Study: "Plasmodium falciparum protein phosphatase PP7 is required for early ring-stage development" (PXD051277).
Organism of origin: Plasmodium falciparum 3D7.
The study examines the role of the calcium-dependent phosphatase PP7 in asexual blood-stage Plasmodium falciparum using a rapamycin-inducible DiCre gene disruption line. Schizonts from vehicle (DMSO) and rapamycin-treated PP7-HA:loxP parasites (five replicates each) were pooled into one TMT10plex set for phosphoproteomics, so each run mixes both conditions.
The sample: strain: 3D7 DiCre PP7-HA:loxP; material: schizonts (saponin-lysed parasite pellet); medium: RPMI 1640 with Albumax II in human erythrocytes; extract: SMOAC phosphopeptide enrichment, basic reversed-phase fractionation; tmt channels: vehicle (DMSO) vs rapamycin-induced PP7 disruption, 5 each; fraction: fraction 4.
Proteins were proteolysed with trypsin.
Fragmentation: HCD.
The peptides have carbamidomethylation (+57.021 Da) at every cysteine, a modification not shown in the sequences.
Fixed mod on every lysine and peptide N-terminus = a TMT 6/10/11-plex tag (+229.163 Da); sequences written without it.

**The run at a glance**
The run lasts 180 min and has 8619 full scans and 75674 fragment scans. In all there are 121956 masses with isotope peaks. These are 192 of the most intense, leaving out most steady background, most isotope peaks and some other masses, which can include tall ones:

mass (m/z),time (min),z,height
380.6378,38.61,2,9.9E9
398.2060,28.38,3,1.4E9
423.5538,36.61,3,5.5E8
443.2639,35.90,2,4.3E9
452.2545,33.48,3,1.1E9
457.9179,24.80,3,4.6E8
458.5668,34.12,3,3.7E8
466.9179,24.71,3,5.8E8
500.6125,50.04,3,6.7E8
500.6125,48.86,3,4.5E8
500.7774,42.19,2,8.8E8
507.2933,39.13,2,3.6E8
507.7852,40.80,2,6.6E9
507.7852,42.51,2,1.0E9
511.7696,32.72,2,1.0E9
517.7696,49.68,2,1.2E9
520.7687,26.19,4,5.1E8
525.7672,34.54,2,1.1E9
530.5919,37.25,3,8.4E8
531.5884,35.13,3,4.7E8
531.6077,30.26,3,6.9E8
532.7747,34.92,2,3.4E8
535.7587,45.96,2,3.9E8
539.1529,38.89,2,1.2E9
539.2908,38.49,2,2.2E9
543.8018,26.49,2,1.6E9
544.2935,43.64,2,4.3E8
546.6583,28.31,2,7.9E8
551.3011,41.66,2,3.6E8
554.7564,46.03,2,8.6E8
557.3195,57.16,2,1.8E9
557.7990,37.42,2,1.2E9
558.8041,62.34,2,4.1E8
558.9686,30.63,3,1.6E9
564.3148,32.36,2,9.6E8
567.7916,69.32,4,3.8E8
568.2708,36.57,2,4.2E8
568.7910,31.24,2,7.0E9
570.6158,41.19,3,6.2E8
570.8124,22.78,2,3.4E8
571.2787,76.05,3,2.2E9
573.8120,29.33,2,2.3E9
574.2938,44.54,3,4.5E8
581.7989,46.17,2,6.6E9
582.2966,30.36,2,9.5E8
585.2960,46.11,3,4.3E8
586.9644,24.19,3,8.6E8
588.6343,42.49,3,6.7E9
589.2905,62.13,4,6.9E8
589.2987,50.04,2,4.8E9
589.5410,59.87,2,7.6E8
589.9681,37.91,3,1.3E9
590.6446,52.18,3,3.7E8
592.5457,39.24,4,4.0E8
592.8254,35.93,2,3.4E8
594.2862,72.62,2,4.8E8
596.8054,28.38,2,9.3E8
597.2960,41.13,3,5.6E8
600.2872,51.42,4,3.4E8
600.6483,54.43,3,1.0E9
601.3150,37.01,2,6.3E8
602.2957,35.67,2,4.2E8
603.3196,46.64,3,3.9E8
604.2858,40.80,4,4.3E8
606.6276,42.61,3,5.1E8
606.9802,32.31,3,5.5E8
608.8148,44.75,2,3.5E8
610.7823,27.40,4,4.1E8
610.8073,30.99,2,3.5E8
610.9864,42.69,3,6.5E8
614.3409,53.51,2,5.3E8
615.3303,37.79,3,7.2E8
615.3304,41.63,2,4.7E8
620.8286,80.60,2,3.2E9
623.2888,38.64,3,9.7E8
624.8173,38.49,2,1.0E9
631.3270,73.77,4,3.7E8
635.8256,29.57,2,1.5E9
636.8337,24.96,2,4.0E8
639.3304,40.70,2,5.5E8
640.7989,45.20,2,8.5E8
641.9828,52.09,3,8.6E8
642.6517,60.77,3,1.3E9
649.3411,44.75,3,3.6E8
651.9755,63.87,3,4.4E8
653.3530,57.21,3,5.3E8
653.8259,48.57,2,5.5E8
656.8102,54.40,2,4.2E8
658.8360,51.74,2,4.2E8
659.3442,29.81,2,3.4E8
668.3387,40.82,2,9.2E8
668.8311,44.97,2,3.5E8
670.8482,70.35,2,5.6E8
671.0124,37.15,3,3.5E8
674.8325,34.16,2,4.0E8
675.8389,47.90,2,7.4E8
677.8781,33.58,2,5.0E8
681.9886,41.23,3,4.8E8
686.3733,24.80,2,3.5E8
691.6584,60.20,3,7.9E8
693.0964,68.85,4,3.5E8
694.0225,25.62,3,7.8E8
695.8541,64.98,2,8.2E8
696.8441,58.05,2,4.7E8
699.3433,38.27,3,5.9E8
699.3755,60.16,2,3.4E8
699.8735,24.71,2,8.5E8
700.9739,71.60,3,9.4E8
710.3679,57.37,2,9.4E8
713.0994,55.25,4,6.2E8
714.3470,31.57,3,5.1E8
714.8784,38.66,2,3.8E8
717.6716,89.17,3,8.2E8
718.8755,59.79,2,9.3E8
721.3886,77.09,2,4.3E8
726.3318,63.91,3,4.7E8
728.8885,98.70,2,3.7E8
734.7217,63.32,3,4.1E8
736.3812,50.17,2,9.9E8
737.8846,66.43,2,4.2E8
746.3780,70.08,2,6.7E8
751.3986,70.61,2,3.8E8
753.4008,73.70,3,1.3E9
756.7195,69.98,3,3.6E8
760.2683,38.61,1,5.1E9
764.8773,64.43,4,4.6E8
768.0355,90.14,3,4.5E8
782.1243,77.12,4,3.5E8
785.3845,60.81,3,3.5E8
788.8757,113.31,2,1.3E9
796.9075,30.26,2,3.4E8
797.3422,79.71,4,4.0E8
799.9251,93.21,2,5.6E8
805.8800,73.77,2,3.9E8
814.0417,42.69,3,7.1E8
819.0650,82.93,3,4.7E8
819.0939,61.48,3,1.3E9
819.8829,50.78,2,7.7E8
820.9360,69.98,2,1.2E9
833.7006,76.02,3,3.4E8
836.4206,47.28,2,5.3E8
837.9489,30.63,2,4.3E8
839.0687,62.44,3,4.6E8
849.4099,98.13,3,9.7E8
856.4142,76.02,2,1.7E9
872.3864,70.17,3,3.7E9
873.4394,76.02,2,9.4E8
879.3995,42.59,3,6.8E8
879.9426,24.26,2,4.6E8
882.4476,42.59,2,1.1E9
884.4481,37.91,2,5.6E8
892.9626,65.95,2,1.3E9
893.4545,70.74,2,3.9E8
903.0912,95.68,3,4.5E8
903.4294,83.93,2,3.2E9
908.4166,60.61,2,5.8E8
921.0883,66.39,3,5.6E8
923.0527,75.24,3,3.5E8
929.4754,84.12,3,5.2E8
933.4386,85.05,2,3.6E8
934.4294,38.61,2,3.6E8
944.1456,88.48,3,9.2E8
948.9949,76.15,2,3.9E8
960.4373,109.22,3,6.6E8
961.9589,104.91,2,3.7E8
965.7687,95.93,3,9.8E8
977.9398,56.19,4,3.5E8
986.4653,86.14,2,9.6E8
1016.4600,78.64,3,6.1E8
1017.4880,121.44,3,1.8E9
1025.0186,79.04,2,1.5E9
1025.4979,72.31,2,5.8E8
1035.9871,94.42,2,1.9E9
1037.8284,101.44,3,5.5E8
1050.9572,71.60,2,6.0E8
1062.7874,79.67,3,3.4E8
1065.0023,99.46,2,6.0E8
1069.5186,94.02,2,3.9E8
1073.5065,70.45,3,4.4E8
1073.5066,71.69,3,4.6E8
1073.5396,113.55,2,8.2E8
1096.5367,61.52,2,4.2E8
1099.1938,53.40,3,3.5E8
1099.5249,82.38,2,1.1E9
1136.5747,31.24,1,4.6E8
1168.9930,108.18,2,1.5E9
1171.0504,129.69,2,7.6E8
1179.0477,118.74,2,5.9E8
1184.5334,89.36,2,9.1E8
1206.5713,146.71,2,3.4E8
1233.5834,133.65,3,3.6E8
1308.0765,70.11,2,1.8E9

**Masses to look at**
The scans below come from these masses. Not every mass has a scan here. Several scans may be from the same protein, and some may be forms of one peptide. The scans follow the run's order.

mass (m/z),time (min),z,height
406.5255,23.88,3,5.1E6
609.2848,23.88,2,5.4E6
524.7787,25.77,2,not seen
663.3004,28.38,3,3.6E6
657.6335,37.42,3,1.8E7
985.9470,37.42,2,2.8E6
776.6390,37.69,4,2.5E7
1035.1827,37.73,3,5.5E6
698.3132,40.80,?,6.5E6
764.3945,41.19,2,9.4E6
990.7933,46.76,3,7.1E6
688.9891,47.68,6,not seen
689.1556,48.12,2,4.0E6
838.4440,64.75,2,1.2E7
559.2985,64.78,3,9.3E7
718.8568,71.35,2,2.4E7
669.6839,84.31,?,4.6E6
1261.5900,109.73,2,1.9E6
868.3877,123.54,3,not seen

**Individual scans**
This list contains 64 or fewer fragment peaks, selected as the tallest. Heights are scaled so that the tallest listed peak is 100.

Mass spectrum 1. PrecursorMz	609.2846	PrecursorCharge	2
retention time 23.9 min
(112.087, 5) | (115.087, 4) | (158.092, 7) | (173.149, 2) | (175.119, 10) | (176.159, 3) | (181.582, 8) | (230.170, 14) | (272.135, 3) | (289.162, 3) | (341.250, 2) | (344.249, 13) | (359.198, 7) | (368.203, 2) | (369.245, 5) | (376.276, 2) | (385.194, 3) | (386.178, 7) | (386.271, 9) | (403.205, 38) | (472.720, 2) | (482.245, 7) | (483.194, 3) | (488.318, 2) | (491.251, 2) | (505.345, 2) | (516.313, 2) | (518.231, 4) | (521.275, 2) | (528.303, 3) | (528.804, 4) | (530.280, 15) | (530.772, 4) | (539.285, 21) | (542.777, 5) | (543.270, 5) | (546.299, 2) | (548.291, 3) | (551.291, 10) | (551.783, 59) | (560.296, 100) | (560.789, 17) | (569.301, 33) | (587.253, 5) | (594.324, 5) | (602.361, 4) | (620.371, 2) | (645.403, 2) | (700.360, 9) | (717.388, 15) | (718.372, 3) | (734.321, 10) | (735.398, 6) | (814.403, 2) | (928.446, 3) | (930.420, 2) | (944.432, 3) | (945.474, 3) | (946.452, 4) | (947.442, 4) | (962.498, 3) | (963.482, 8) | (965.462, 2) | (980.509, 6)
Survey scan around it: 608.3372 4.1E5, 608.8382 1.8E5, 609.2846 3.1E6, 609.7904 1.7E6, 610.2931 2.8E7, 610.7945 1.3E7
Candidate: RFS[+79.9663]DNGGR [confident, 99%]
Protein: Small ribosomal subunit protein eS30 (RPS30, O96269)
Peak identities: {"imm. R-NH3": 112.087, "y1-NH3+": 158.092, "y1+": 175.119, "whole tag": 230.170, "y3-NH3+": 272.135, "y3+": 289.162, "b4-H3PO4++": 359.198, "y4-H2O+": 385.194, "y4-NH3+": 386.178, "b1+": 386.271, "y4+": 403.205, "a2+": 505.345, "b2-NH3+": 516.313, "y5+": 518.231, "prec-H3PO4++": 560.296, "y6-H3PO4+": 587.253, "b3-H3PO4+": 602.361, "b4-H3PO4+": 717.388, "y7-H3PO4+": 734.321, "b7-H3PO4+": 945.474}

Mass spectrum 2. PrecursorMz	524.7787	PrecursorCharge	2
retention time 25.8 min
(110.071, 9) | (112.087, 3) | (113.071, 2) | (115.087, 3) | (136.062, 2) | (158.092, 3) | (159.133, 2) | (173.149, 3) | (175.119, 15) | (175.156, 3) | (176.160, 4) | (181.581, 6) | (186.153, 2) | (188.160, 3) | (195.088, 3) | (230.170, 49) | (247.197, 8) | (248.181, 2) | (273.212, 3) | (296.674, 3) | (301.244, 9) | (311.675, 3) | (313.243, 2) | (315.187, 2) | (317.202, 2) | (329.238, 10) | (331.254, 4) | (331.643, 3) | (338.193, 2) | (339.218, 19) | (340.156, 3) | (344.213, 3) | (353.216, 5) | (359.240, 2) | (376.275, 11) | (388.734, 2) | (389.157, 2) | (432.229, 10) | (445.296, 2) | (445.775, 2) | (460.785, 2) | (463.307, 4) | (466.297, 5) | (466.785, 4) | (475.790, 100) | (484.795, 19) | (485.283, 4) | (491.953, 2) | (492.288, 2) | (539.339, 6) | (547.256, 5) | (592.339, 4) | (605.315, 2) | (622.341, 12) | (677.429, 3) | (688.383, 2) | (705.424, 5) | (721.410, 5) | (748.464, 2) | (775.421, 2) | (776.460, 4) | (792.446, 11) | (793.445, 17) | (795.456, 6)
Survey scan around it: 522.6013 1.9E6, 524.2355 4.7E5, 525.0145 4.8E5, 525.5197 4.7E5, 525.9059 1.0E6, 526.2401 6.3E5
Candidate: VHGS[+79.9663]LAR [confident, 98%]
Protein: Small ribosomal subunit protein eS30 (RPS30, O96269)
Peak identities: {"imm. H": 110.071, "imm. R-NH3": 112.087, "y1-NH3+": 158.092, "y1+": 175.119, "internal HG": 195.088, "whole tag": 230.170, "b4-H3PO4++": 296.674, "a1+": 301.244, "y6-H3PO4++": 311.675, "b1+": 329.238, "b5-H3PO4++": 353.216, "y3+": 359.240, "b6-H3PO4++": 388.734, "b2+": 466.297, "prec-H3PO4++": 475.790, "y5-H3PO4+": 485.283, "b4-H3PO4+": 592.339, "y6-H3PO4+": 622.341, "b5-H3PO4+": 705.424, "b6-H3PO4+": 776.460}

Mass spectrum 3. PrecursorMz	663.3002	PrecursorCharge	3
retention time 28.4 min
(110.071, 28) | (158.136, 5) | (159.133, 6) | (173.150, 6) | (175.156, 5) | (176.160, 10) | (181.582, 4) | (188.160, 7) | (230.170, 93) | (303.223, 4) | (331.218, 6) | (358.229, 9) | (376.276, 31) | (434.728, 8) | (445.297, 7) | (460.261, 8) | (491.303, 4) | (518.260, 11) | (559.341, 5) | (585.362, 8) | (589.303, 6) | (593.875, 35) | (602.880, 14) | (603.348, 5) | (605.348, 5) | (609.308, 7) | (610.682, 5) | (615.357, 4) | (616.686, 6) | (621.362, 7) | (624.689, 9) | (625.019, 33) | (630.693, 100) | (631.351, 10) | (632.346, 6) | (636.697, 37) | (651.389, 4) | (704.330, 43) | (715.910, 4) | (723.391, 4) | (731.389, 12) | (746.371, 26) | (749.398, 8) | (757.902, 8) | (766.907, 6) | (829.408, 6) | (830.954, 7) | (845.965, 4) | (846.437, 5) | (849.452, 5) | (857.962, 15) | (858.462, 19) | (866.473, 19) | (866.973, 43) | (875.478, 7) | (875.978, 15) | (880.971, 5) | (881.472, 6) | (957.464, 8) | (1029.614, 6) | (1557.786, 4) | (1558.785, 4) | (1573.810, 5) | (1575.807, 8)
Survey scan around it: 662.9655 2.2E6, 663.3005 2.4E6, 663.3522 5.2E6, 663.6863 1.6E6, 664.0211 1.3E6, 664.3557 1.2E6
Candidate: QCIDM[+15.9949]QHS[+79.9663]GNDK via the M+1 peak [confident, 99%]
Protein: Uncharacterized protein (PF3D7_1313800, C0H5B3)
Peak identities: {"imm. H": 110.071, "whole tag": 230.170, "b1+": 358.229, "y1+": 376.276, "y6-H3PO4++": 434.728, "y2+": 491.303, "b2+": 518.260, "a3+": 603.348, "y3+": 605.348, "y5-H3PO4+": 731.389, "b4+": 746.371, "b5-CH4SO+": 829.408, "b6-CH4SO+": 957.464}

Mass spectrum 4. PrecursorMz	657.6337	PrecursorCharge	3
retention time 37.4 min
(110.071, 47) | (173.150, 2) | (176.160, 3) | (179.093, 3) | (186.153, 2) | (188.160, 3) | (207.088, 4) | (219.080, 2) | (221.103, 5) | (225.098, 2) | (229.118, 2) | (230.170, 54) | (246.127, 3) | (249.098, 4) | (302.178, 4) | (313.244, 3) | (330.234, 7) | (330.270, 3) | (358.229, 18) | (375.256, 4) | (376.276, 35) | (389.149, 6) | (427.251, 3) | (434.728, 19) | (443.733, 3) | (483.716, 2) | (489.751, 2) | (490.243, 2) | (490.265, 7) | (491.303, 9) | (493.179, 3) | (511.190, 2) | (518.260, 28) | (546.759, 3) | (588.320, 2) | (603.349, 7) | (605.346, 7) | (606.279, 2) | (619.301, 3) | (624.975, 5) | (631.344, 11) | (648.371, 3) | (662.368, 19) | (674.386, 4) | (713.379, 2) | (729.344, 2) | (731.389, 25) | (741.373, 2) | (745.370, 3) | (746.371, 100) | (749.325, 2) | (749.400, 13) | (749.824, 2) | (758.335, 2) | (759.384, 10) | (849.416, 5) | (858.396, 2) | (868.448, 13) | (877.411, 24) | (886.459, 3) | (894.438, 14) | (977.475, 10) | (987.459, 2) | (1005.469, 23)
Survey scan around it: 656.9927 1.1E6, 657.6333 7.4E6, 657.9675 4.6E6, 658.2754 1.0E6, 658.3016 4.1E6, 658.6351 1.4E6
Candidate: QCIDMQHS[+79.9663]GNDK [confident, 99%]
Protein: Uncharacterized protein (PF3D7_1313800, C0H5B3)
Peak identities: {"imm. H": 110.071, "internal ID": 229.118, "whole tag": 230.170, "a1+": 330.234, "b1+": 358.229, "y1+": 376.276, "internal CID": 389.149, "y6-H3PO4++": 434.728, "y6++": 483.716, "a2+": 490.265, "y2+": 491.303, "b2+": 518.260, "y3-NH3+": 588.320, "a3+": 603.349, "y3+": 605.346, "b8-H3PO4++": 606.279, "prec-H3PO4+++": 624.975, "b3+": 631.344, "y4+": 662.368, "b4-NH3+": 729.344, "y5-H3PO4+": 731.389, "b4+": 746.371, "b11-H3PO4++": 749.325, "b11-H3PO4++ iso1": 749.824, "a5+": 849.416, "y6-H3PO4+": 868.448, "b5+": 877.411, "a6+": 977.475, "b6-H2O+": 987.459, "b6+": 1005.469}

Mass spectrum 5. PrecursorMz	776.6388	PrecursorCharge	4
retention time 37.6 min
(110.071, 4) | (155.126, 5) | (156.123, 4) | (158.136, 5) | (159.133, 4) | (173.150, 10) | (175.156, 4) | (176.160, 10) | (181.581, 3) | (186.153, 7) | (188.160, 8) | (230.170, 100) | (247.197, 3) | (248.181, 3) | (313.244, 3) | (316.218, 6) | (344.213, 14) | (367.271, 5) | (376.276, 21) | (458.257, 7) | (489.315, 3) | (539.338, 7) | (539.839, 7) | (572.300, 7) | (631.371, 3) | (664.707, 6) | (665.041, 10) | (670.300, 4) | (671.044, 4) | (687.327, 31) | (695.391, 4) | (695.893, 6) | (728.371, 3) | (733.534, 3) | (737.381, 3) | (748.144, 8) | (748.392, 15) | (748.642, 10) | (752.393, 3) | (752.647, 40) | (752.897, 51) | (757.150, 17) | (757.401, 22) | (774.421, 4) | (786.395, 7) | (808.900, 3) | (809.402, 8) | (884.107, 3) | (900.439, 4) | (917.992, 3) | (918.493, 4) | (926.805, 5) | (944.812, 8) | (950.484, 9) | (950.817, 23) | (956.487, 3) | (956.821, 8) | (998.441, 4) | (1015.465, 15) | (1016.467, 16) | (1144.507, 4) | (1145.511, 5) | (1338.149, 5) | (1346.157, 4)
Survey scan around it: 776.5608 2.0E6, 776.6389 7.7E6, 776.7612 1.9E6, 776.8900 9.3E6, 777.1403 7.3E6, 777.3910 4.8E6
Candidate: NNNDVNDEKDENS[+79.9663]TNEKK [probable, 90%] or NNNDVNDEKDENST[+79.9663]NEKK [unlikely, 10%]
Same sequence; the site is what is uncertain.
Protein: Uncharacterized protein (PF3D7_1313800, C0H5B3)
Peak identities for the leading candidate: {"whole tag": 230.170, "a1+": 316.218, "b1+": 344.213, "y2++": 367.271, "y1+": 376.276, "b2+": 458.257, "y5++": 539.338, "y5++ iso1": 539.839, "b3+": 572.300, "b4-NH3+": 670.300, "b4+": 687.327, "y8-H3PO4++": 695.391, "y8-H3PO4++ iso1": 695.893, "y2+": 733.534, "b5+": 786.395, "b10++": 808.900, "b6+": 900.439, "b7-NH3+": 998.441, "b7+": 1015.465, "b7+ iso1": 1016.467, "b8+": 1144.507, "b8+ iso1": 1145.511}

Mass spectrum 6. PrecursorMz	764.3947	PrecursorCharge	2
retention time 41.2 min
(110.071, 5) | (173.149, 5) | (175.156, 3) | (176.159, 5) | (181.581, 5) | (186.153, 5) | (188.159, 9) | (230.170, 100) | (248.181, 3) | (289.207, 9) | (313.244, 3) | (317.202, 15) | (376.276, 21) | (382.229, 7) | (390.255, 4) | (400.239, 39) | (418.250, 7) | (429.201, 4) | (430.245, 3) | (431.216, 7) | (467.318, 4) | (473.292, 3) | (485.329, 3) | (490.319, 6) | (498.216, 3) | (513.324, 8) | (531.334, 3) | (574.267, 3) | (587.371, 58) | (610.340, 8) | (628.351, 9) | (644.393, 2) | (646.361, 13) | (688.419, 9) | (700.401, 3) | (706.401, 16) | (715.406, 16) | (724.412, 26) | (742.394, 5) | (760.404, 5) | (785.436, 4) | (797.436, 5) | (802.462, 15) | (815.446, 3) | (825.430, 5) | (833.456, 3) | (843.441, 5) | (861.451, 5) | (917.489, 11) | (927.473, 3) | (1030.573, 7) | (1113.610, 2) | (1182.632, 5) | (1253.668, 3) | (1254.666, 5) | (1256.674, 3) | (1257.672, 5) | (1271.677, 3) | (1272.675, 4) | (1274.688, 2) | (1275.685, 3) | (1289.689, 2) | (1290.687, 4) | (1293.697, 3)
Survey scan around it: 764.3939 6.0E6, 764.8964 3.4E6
Candidate: ST[+79.9663]IDNTPNK [confident, 98%]
Protein: Uncharacterized protein (PF3D7_1313800, C0H5B3)
Peak identities: {"whole tag": 230.170, "a1+": 289.207, "b1+": 317.202, "y1+": 376.276, "b2-H3PO4+": 400.239, "y2-NH3+": 473.292, "y2+": 490.319, "b2+": 498.216, "b3-H3PO4+": 513.324, "y3+": 587.371, "b4-H3PO4+": 628.351, "y4+": 688.419, "prec-H3PO4++": 715.406, "b5-H3PO4+": 742.394, "y5-NH3+": 785.436, "y5+": 802.462, "b6-H3PO4+": 843.441, "y6+": 917.489, "y7+": 1030.573, "y8-H3PO4+": 1113.610}

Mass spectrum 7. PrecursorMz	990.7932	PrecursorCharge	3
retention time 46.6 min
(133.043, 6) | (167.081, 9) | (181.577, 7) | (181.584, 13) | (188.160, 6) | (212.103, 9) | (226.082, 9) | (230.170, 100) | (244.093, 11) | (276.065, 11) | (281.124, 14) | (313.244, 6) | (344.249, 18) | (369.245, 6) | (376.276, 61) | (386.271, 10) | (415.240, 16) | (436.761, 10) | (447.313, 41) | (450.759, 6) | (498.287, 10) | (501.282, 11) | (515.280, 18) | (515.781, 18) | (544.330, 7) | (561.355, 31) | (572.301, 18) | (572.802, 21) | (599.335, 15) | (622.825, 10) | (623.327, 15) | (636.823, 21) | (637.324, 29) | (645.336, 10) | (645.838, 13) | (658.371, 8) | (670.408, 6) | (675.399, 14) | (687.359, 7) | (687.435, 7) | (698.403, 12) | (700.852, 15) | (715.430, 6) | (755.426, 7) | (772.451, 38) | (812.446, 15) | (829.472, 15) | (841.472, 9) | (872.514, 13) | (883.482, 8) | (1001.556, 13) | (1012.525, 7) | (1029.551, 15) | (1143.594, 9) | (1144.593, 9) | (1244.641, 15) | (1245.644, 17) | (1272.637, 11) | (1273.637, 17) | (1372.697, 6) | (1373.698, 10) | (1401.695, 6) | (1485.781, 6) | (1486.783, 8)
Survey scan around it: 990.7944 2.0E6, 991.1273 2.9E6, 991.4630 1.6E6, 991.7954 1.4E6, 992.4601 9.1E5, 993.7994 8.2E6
Candidate: RETVNAENEQICDENS[+79.9663]PNNAK [confident, 99%]
Protein: histone acetyltransferase (PF3D7_0416400, C0H4A7)
Peak identities: {"imm. C(cam)": 133.043, "internal PN": 212.103, "internal EN-H2O": 226.082, "whole tag": 230.170, "internal EN": 244.093, "internal CD": 276.065, "y1+": 376.276, "b1+": 386.271, "b5++": 415.240, "y2+": 447.313, "b6++": 450.759, "b2-NH3+": 498.287, "b7++": 515.280, "b7++ iso1": 515.781, "y3-NH3+": 544.330, "y3+": 561.355, "b8++": 572.301, "b8++ iso1": 572.802, "b3-NH3+": 599.335, "b9++": 636.823, "b9++ iso1": 637.324, "y4-NH3+": 658.371, "y4+": 675.399, "a4+": 687.435, "b4-NH3+": 698.403, "b10++": 700.852, "b4+": 715.430, "y5-NH3+": 755.426, "y5+": 772.451, "b5-NH3+": 812.446, "b5+": 829.472, "y6-H3PO4+": 841.472, "b6-NH3+": 883.482, "a7+": 1001.556, "b7-NH3+": 1012.525, "b7+": 1029.551, "b8+": 1143.594, "b8+ iso1": 1144.593, "a9+": 1244.641, "a9+ iso1": 1245.644, "b9+": 1272.637, "b9+ iso1": 1273.637}

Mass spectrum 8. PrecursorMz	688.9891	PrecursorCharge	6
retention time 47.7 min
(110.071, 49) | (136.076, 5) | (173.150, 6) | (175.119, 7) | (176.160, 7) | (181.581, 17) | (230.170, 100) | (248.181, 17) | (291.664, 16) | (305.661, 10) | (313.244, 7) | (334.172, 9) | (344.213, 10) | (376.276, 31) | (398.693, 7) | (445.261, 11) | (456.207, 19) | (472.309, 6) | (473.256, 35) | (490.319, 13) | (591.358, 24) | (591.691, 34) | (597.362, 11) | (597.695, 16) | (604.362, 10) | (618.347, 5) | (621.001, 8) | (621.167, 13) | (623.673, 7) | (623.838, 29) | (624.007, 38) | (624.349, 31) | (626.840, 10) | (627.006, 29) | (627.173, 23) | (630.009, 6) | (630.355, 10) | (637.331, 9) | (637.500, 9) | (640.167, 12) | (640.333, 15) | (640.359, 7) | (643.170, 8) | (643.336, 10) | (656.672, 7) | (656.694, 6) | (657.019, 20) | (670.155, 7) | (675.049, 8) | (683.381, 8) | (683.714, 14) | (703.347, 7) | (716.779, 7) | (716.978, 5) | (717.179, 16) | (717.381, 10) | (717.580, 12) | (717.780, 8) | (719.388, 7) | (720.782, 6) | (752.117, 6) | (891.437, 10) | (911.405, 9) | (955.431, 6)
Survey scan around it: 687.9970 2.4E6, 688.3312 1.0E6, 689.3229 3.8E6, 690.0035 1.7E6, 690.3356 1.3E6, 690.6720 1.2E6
Candidate: NEHGEDINKNEHS[+79.9663]DDNNKNEHGDDNNK [probable, 90%]
Protein: Selenocysteine-specific elongation factor, putative (PF3D7_0110100, Q8I243)
Peak identities: {"imm. H": 110.071, "whole tag": 230.170, "b3++": 305.661, "b4++": 334.172, "b1+": 344.213, "y1+": 376.276, "b5++": 398.693, "a2+": 445.261, "b6++": 456.207, "y2-H2O+": 472.309, "b2+": 473.256, "y2+": 490.319, "y3+": 604.362, "y4+": 719.388, "y6+": 891.437, "b6+": 911.405}

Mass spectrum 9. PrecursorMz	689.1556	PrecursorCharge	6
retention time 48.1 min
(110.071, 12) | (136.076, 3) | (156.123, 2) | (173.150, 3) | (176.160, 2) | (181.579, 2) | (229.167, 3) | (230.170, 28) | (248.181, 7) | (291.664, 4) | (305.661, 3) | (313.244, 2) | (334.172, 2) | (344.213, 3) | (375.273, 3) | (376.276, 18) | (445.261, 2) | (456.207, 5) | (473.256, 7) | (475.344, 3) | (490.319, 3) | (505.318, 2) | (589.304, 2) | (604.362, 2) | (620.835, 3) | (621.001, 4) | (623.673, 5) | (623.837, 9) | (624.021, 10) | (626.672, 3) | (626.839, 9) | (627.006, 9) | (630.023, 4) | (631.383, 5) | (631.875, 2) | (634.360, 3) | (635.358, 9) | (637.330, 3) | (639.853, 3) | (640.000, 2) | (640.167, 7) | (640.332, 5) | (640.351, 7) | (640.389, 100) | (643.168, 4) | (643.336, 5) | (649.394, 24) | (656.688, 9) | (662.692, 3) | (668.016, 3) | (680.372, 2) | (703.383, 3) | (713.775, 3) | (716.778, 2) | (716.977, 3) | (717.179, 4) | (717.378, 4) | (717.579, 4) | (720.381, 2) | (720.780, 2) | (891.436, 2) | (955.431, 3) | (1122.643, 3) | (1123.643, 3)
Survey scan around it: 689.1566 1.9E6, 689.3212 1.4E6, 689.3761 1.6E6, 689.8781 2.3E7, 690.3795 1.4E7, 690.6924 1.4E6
Candidate: NEHGEDINKNEHS[+79.9663]DDNNKNEHGDDNNK via the M+1 peak [unlikely, 35%] or NEHGEDINKNEHS[+79.9663]DDN[+0.9840]NKNEHGDDNNK [unlikely, 10%] or NEHGEDINKN[+0.9840]EHS[+79.9663]DDNNKNEHGDDNNK [unlikely, 10%] or NEHGEDINKNEHS[+79.9663]DDNN[+0.9840]KNEHGDDNNK [unlikely, 10%]
The extra dalton could be deamidation or an isotope peak.
Protein: Selenocysteine-specific elongation factor, putative (PF3D7_0110100, Q8I243), if the peptide is right
Peak identities for the leading candidate: {"imm. H": 110.071, "whole tag": 230.170, "b3++": 305.661, "b4++": 334.172, "b1+": 344.213, "y1+": 376.276, "a2+": 445.261, "b6++": 456.207, "b2+": 473.256, "y2+": 490.319, "y3+": 604.362, "y6+": 891.436}

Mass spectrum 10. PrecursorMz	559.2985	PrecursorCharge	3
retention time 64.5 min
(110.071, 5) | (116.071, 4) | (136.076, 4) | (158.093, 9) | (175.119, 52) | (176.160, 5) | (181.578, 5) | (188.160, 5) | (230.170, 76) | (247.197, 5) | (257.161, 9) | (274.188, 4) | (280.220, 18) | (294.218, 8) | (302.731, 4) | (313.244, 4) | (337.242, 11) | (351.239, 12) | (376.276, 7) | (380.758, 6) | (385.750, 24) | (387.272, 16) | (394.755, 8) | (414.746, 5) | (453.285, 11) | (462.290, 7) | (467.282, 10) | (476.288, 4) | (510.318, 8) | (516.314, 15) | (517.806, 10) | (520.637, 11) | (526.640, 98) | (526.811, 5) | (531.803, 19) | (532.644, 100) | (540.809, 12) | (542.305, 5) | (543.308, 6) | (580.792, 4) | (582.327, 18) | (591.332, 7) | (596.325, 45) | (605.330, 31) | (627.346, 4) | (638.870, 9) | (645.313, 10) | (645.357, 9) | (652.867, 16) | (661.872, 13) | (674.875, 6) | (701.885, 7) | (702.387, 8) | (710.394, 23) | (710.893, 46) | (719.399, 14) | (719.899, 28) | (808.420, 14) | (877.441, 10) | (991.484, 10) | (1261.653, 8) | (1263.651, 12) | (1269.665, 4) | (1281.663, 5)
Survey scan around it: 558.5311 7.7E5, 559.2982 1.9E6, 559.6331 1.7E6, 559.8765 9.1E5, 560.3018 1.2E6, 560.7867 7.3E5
Candidate: KNS[+79.9663]YEELVR [confident, 99%]
Protein: histone acetyltransferase (PF3D7_0416400, C0H4A7)
Peak identities: {"imm. Y": 136.076, "y1-NH3+": 158.093, "y1+": 175.119, "whole tag": 230.170, "y2-NH3+": 257.161, "y2+": 274.188, "b1++": 294.218, "b2++": 351.239, "b3-H3PO4++": 385.750, "y3+": 387.272, "b4-H3PO4++": 467.282, "y4+": 516.314, "prec-H3PO4+++": 526.640, "b5-H3PO4++": 531.803, "b5++": 580.792, "b6-H3PO4++": 596.325, "y5-H2O+": 627.346, "b6++": 645.313, "y5+": 645.357, "b7-H3PO4++": 652.867, "y6+": 808.420, "y7-H3PO4+": 877.441, "y8-H3PO4+": 991.484}

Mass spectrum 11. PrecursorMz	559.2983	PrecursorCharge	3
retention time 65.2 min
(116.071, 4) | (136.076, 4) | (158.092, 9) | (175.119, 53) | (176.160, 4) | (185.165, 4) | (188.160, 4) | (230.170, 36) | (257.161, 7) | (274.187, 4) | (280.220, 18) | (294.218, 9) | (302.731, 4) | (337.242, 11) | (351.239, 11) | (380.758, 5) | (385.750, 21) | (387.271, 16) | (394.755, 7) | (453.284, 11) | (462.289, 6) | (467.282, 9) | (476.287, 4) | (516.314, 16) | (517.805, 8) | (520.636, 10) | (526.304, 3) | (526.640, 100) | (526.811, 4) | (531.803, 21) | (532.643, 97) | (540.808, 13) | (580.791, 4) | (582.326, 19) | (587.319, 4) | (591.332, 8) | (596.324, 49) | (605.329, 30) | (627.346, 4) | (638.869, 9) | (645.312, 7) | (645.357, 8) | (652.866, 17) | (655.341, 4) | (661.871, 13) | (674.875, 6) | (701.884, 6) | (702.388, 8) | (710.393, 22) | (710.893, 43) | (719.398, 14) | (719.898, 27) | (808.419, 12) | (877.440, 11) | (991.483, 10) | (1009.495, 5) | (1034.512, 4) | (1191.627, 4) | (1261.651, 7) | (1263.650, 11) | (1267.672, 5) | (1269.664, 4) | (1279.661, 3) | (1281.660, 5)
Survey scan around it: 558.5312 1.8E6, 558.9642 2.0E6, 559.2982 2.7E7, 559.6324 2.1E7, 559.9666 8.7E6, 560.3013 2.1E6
Same precursor as scan 10. Shared peaks include that scan's b5++, b6++, y1+, y2+, y3+, y4+, y5+ and y6+.
Candidate: KNS[+79.9663]YEELVR [confident, 99%]
Protein: histone acetyltransferase (PF3D7_0416400, C0H4A7)
Peak identities: {"imm. Y": 136.076, "y1-NH3+": 158.092, "y1+": 175.119, "whole tag": 230.170, "y2-NH3+": 257.161, "y2+": 274.187, "b1++": 294.218, "b2++": 351.239, "b3-H3PO4++": 385.750, "y3+": 387.271, "b4-H3PO4++": 467.282, "y4+": 516.314, "prec-H3PO4+++": 526.640, "b5-H3PO4++": 531.803, "b5++": 580.791, "b6-H3PO4++": 596.324, "y5-H2O+": 627.346, "b6++": 645.312, "y5+": 645.357, "b7-H3PO4++": 652.866, "y6+": 808.419, "y7-H3PO4+": 877.440, "y8-H3PO4+": 991.483}

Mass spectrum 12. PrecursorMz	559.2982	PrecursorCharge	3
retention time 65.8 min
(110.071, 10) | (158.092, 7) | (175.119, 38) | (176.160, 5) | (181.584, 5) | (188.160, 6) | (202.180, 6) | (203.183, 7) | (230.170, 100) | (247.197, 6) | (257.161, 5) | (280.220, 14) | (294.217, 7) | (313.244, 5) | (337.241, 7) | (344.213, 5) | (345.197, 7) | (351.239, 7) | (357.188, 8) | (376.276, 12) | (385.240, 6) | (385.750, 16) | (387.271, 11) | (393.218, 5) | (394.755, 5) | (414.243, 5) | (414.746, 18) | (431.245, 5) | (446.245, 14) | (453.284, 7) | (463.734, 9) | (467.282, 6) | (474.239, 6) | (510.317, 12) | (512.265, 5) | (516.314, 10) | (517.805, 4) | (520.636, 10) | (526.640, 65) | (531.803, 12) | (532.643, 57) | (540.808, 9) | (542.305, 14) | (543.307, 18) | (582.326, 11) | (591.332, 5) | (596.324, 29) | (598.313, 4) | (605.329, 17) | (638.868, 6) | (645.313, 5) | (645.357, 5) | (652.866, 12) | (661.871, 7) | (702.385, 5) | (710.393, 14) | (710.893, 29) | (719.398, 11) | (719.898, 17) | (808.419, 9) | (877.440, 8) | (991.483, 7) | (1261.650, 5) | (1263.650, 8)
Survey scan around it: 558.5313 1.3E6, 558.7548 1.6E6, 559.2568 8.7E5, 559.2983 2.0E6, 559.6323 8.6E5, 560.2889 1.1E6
The same precursor as scan 11. Shared peaks include scan 11's b1++, b2++, b6++, y1+, y3+, y4+, y5+ and y6+.
Candidate: KNS[+79.9663]YEELVR [confident, 99%]
Protein: histone acetyltransferase (PF3D7_0416400, C0H4A7)
Peak identities: {"y1-NH3+": 158.092, "y1+": 175.119, "whole tag": 230.170, "y2-NH3+": 257.161, "b1++": 294.217, "b2++": 351.239, "b3-H3PO4++": 385.750, "y3+": 387.271, "b4-H3PO4++": 467.282, "y4+": 516.314, "prec-H3PO4+++": 526.640, "b5-H3PO4++": 531.803, "b6-H3PO4++": 596.324, "b6++": 645.313, "y5+": 645.357, "b7-H3PO4++": 652.866, "y6+": 808.419, "y7-H3PO4+": 877.440, "y8-H3PO4+": 991.483}

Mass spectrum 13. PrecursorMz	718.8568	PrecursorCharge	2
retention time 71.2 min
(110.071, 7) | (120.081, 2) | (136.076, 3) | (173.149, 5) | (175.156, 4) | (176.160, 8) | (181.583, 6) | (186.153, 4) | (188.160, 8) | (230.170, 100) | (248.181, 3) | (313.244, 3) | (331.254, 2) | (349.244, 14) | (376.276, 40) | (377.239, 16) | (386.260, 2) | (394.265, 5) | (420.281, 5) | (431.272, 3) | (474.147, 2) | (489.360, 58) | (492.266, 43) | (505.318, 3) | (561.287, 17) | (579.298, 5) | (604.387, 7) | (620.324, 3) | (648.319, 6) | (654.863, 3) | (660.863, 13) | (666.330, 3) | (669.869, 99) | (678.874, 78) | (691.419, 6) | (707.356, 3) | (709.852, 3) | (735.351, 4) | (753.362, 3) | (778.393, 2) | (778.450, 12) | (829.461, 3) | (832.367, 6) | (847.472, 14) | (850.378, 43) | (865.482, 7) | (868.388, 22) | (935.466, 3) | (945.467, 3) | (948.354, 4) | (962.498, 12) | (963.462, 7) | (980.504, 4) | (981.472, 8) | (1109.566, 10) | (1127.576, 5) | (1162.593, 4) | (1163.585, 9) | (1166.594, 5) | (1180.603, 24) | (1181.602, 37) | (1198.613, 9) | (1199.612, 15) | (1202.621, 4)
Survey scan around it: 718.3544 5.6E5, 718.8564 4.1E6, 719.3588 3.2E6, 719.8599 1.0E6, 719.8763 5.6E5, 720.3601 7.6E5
Candidate: FDS[+79.9663]SSDIK [likely, 70%] or FDSS[+79.9663]SDIK [unlikely, 20%] or FDSSS[+79.9663]DIK [unlikely, 10%]
Same sequence; the site is what is uncertain.
Protein: histone acetyltransferase (PF3D7_0416400, C0H4A7)
Peak identities for the leading candidate: {"imm. F": 120.081, "whole tag": 230.170, "a1+": 349.244, "y1+": 376.276, "b1+": 377.239, "y2+": 489.360, "b2+": 492.266, "b3-H3PO4+": 561.287, "y3+": 604.387, "b4-H3PO4+": 648.319, "prec-H3PO4++": 669.869, "y4+": 691.419, "prec-H2O++": 709.852, "b5-H3PO4+": 735.351, "y5+": 778.450, "y6-H3PO4+": 847.472, "b6-H3PO4+": 850.378, "b6+": 948.354, "y7-H3PO4+": 962.498, "b7-H3PO4+": 963.462}

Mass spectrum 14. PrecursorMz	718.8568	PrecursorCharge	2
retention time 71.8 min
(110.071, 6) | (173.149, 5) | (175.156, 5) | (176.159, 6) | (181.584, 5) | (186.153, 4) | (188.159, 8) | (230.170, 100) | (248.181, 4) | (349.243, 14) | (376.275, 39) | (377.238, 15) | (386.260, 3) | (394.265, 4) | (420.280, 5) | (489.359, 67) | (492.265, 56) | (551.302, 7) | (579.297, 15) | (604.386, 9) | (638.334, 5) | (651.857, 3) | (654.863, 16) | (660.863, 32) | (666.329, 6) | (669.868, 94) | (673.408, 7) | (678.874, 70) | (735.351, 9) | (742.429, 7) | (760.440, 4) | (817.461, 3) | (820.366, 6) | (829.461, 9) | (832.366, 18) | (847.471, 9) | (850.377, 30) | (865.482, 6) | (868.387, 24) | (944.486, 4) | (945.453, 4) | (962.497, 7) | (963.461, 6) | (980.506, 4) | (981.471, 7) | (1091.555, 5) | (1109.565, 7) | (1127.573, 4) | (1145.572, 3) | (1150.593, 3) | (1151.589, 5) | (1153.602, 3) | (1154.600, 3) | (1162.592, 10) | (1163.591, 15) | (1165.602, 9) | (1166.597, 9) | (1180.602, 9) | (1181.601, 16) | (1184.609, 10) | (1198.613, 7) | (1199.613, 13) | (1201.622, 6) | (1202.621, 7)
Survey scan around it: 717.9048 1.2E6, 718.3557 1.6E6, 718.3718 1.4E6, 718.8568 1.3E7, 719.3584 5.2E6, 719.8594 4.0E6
Candidate: FDSSS[+79.9663]DIK [confident, 98%]
Protein: histone acetyltransferase (PF3D7_0416400, C0H4A7)
Peak identities: {"whole tag": 230.170, "a1+": 349.243, "y1+": 376.275, "b1+": 377.238, "y2+": 489.359, "b2+": 492.265, "a3+": 551.302, "b3+": 579.297, "y3+": 604.386, "a4+": 638.334, "b4+": 666.329, "prec-H3PO4++": 669.868, "y4-H3PO4+": 673.408, "b5-H3PO4+": 735.351, "y5-H3PO4+": 760.440, "y6-H3PO4+": 847.471, "b6-H3PO4+": 850.377, "y6+": 945.453, "y7-H3PO4+": 962.497, "b7-H3PO4+": 963.461}

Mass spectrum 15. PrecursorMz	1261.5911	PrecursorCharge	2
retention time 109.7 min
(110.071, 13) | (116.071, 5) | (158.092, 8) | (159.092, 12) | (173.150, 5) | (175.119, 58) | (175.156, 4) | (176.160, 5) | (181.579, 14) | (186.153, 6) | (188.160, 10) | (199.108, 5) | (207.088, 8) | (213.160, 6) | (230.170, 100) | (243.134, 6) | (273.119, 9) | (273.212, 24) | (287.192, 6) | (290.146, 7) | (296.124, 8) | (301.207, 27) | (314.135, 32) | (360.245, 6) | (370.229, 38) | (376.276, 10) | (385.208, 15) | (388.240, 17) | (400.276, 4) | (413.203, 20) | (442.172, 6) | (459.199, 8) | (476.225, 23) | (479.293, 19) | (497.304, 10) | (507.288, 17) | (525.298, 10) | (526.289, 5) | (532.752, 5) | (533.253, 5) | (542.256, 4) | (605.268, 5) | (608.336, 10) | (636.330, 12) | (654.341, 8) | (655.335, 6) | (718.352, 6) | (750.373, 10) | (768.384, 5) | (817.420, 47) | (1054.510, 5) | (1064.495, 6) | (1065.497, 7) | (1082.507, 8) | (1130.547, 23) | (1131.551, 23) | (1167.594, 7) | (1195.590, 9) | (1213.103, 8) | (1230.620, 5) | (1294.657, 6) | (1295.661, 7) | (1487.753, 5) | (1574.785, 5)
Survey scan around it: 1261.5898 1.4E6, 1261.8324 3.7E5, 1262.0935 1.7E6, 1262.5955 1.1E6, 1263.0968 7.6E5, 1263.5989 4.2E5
Candidate: ASHENTSGS[+79.9663]LVPTDVLEWDR [possible, 40%] or ASHENTS[+79.9663]GSLVPTDVLEWDR [unlikely, 30%] or ASHENT[+79.9663]SGSLVPTDVLEWDR [unlikely, 30%]
Same sequence; the site is what is uncertain.
Protein: histone acetyltransferase (PF3D7_0416400, C0H4A7)
Peak identities for the leading candidate: {"imm. H": 110.071, "y1-NH3+": 158.092, "imm. W": 159.092, "y1+": 175.119, "internal PT": 199.108, "internal LV": 213.160, "whole tag": 230.170, "internal LE": 243.134, "y2-NH3+": 273.119, "a1+": 273.212, "y2+": 290.146, "internal PTD-H2O": 296.124, "b1+": 301.207, "internal PTD": 314.135, "a2+": 360.245, "b2-H2O+": 370.229, "b2+": 388.240, "internal VPTD": 413.203, "y3-NH3+": 459.199, "y3+": 476.225, "a3+": 497.304, "b3-H2O+": 507.288, "b3+": 525.298, "internal PTDVL": 526.289, "y4+": 605.268, "b4-H2O+": 636.330, "b4+": 654.341, "internal PTDVLE": 655.335, "y5+": 718.352, "b5-H2O+": 750.373, "b5+": 768.384, "y6+": 817.420, "b9-H3PO4+": 1082.507, "y9+": 1130.547, "y9+ iso1": 1131.551, "b10-H3PO4+": 1195.590, "b11-H3PO4+": 1294.657, "b11-H3PO4+ iso1": 1295.661}

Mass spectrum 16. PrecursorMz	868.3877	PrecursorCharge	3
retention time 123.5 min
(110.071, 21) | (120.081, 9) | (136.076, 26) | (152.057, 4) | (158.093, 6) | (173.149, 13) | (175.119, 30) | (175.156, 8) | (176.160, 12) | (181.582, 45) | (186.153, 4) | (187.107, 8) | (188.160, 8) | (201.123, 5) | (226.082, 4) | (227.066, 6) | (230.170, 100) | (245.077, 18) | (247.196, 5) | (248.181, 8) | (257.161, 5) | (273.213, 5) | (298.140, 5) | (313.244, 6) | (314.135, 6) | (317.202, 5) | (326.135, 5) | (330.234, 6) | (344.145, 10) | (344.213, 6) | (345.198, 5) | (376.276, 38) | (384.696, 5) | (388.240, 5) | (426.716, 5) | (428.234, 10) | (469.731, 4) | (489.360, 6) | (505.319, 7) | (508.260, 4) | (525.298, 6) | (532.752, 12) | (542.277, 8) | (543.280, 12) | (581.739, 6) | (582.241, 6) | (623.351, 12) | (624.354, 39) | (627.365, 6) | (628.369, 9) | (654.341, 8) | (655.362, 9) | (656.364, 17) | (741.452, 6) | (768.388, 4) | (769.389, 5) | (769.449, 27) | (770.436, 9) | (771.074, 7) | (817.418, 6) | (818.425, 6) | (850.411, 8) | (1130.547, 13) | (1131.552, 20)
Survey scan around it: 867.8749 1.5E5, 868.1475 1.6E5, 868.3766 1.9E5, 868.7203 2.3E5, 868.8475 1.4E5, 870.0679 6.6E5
Candidate: ASHENTS[+79.9663]GS[+79.9663]LVPTDVLEWDR via the M+1 peak [possible, 45%] or ASHENT[+79.9663]SGS[+79.9663]LVPTDVLEWDR via the M+1 peak [unlikely, 30%]
Same sequence; the site is what is uncertain.
Protein: histone acetyltransferase (PF3D7_0416400, C0H4A7), if the peptide is right
Peak identities for the leading candidate: {"imm. H": 110.071, "y1-NH3+": 158.093, "y1+": 175.119, "whole tag": 230.170, "a1+": 273.213, "b5++": 384.696, "b2+": 388.240, "b7-H3PO4++": 469.731, "b3+": 525.298, "b9-H3PO4++": 581.739, "b9-H3PO4++ iso1": 582.241, "b4+": 654.341, "b5+": 768.388, "b5+ iso1": 769.389, "y6+": 817.418, "y6+ iso1": 818.425, "y9+": 1130.547, "y9+ iso1": 1131.552}

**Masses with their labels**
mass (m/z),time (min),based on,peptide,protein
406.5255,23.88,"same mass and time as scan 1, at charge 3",RFS[+79.9663]DNGGR,RPS30
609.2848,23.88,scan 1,RFS[+79.9663]DNGGR,RPS30
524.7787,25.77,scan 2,VHGS[+79.9663]LAR,RPS30
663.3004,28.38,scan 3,QCIDM[+15.9949]QHS[+79.9663]GNDK via the M+1 peak,Uncharacterized protein (C0H5B3)
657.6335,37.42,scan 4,QCIDMQHS[+79.9663]GNDK,Uncharacterized protein (C0H5B3)
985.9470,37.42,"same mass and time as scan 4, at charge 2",QCIDMQHS[+79.9663]GNDK,Uncharacterized protein (C0H5B3)
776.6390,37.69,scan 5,NNNDVNDEKDENS[+79.9663]TNEKK (site uncertain),Uncharacterized protein (C0H5B3)
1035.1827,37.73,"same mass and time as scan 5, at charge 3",NNNDVNDEKDENS[+79.9663]TNEKK (site uncertain),Uncharacterized protein (C0H5B3)
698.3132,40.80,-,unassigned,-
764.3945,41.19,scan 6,ST[+79.9663]IDNTPNK,Uncharacterized protein (C0H5B3)
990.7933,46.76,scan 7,RETVNAENEQICDENS[+79.9663]PNNAK,histone acetyltransferase (C0H4A7)
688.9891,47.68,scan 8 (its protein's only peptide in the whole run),NEHGEDINKNEHS[+79.9663]DDNNKNEHGDDNNK,"Selenocysteine-specific elongation factor, putative (Q8I243) (rests on one peptide)"
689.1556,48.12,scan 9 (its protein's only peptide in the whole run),NEHGEDINKNEHS[+79.9663]DDNNKNEHGDDNNK via the M+1 peak (only a guess),"Selenocysteine-specific elongation factor, putative (Q8I243), if the peptide is right (rests on one peptide)"
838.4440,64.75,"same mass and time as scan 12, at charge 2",KNS[+79.9663]YEELVR,histone acetyltransferase (C0H4A7)
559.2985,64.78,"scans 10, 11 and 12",KNS[+79.9663]YEELVR,histone acetyltransferase (C0H4A7)
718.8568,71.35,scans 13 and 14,FDSSS[+79.9663]DIK,histone acetyltransferase (C0H4A7)
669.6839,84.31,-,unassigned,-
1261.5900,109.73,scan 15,ASHENTSGS[+79.9663]LVPTDVLEWDR (site uncertain),histone acetyltransferase (C0H4A7)
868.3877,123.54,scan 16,ASHENTS[+79.9663]GS[+79.9663]LVPTDVLEWDR via the M+1 peak (only a guess),"histone acetyltransferase (C0H4A7), if the peptide is right"

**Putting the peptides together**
- Scans 1 and 2: 2 peptides of Small ribosomal subunit protein eS30 (RPS30, O96269). These scans cover residues 4-10 and 43-50 of its 58 residues.
- Scans 3, 4, 5 and 6: 3 peptides of Uncharacterized protein (PF3D7_1313800, C0H5B3). These scans cover residues 2676-2687, 2914-2931 and 2939-2947 of its 3411 residues.
- Scans 7, 10, 11, 12, 13, 14 and 15: 4 peptides of histone acetyltransferase (PF3D7_0416400, C0H4A7). These scans cover residues 173-181, 217-224 and 228-268 of its 1259 residues. Scan 16 may belong here too.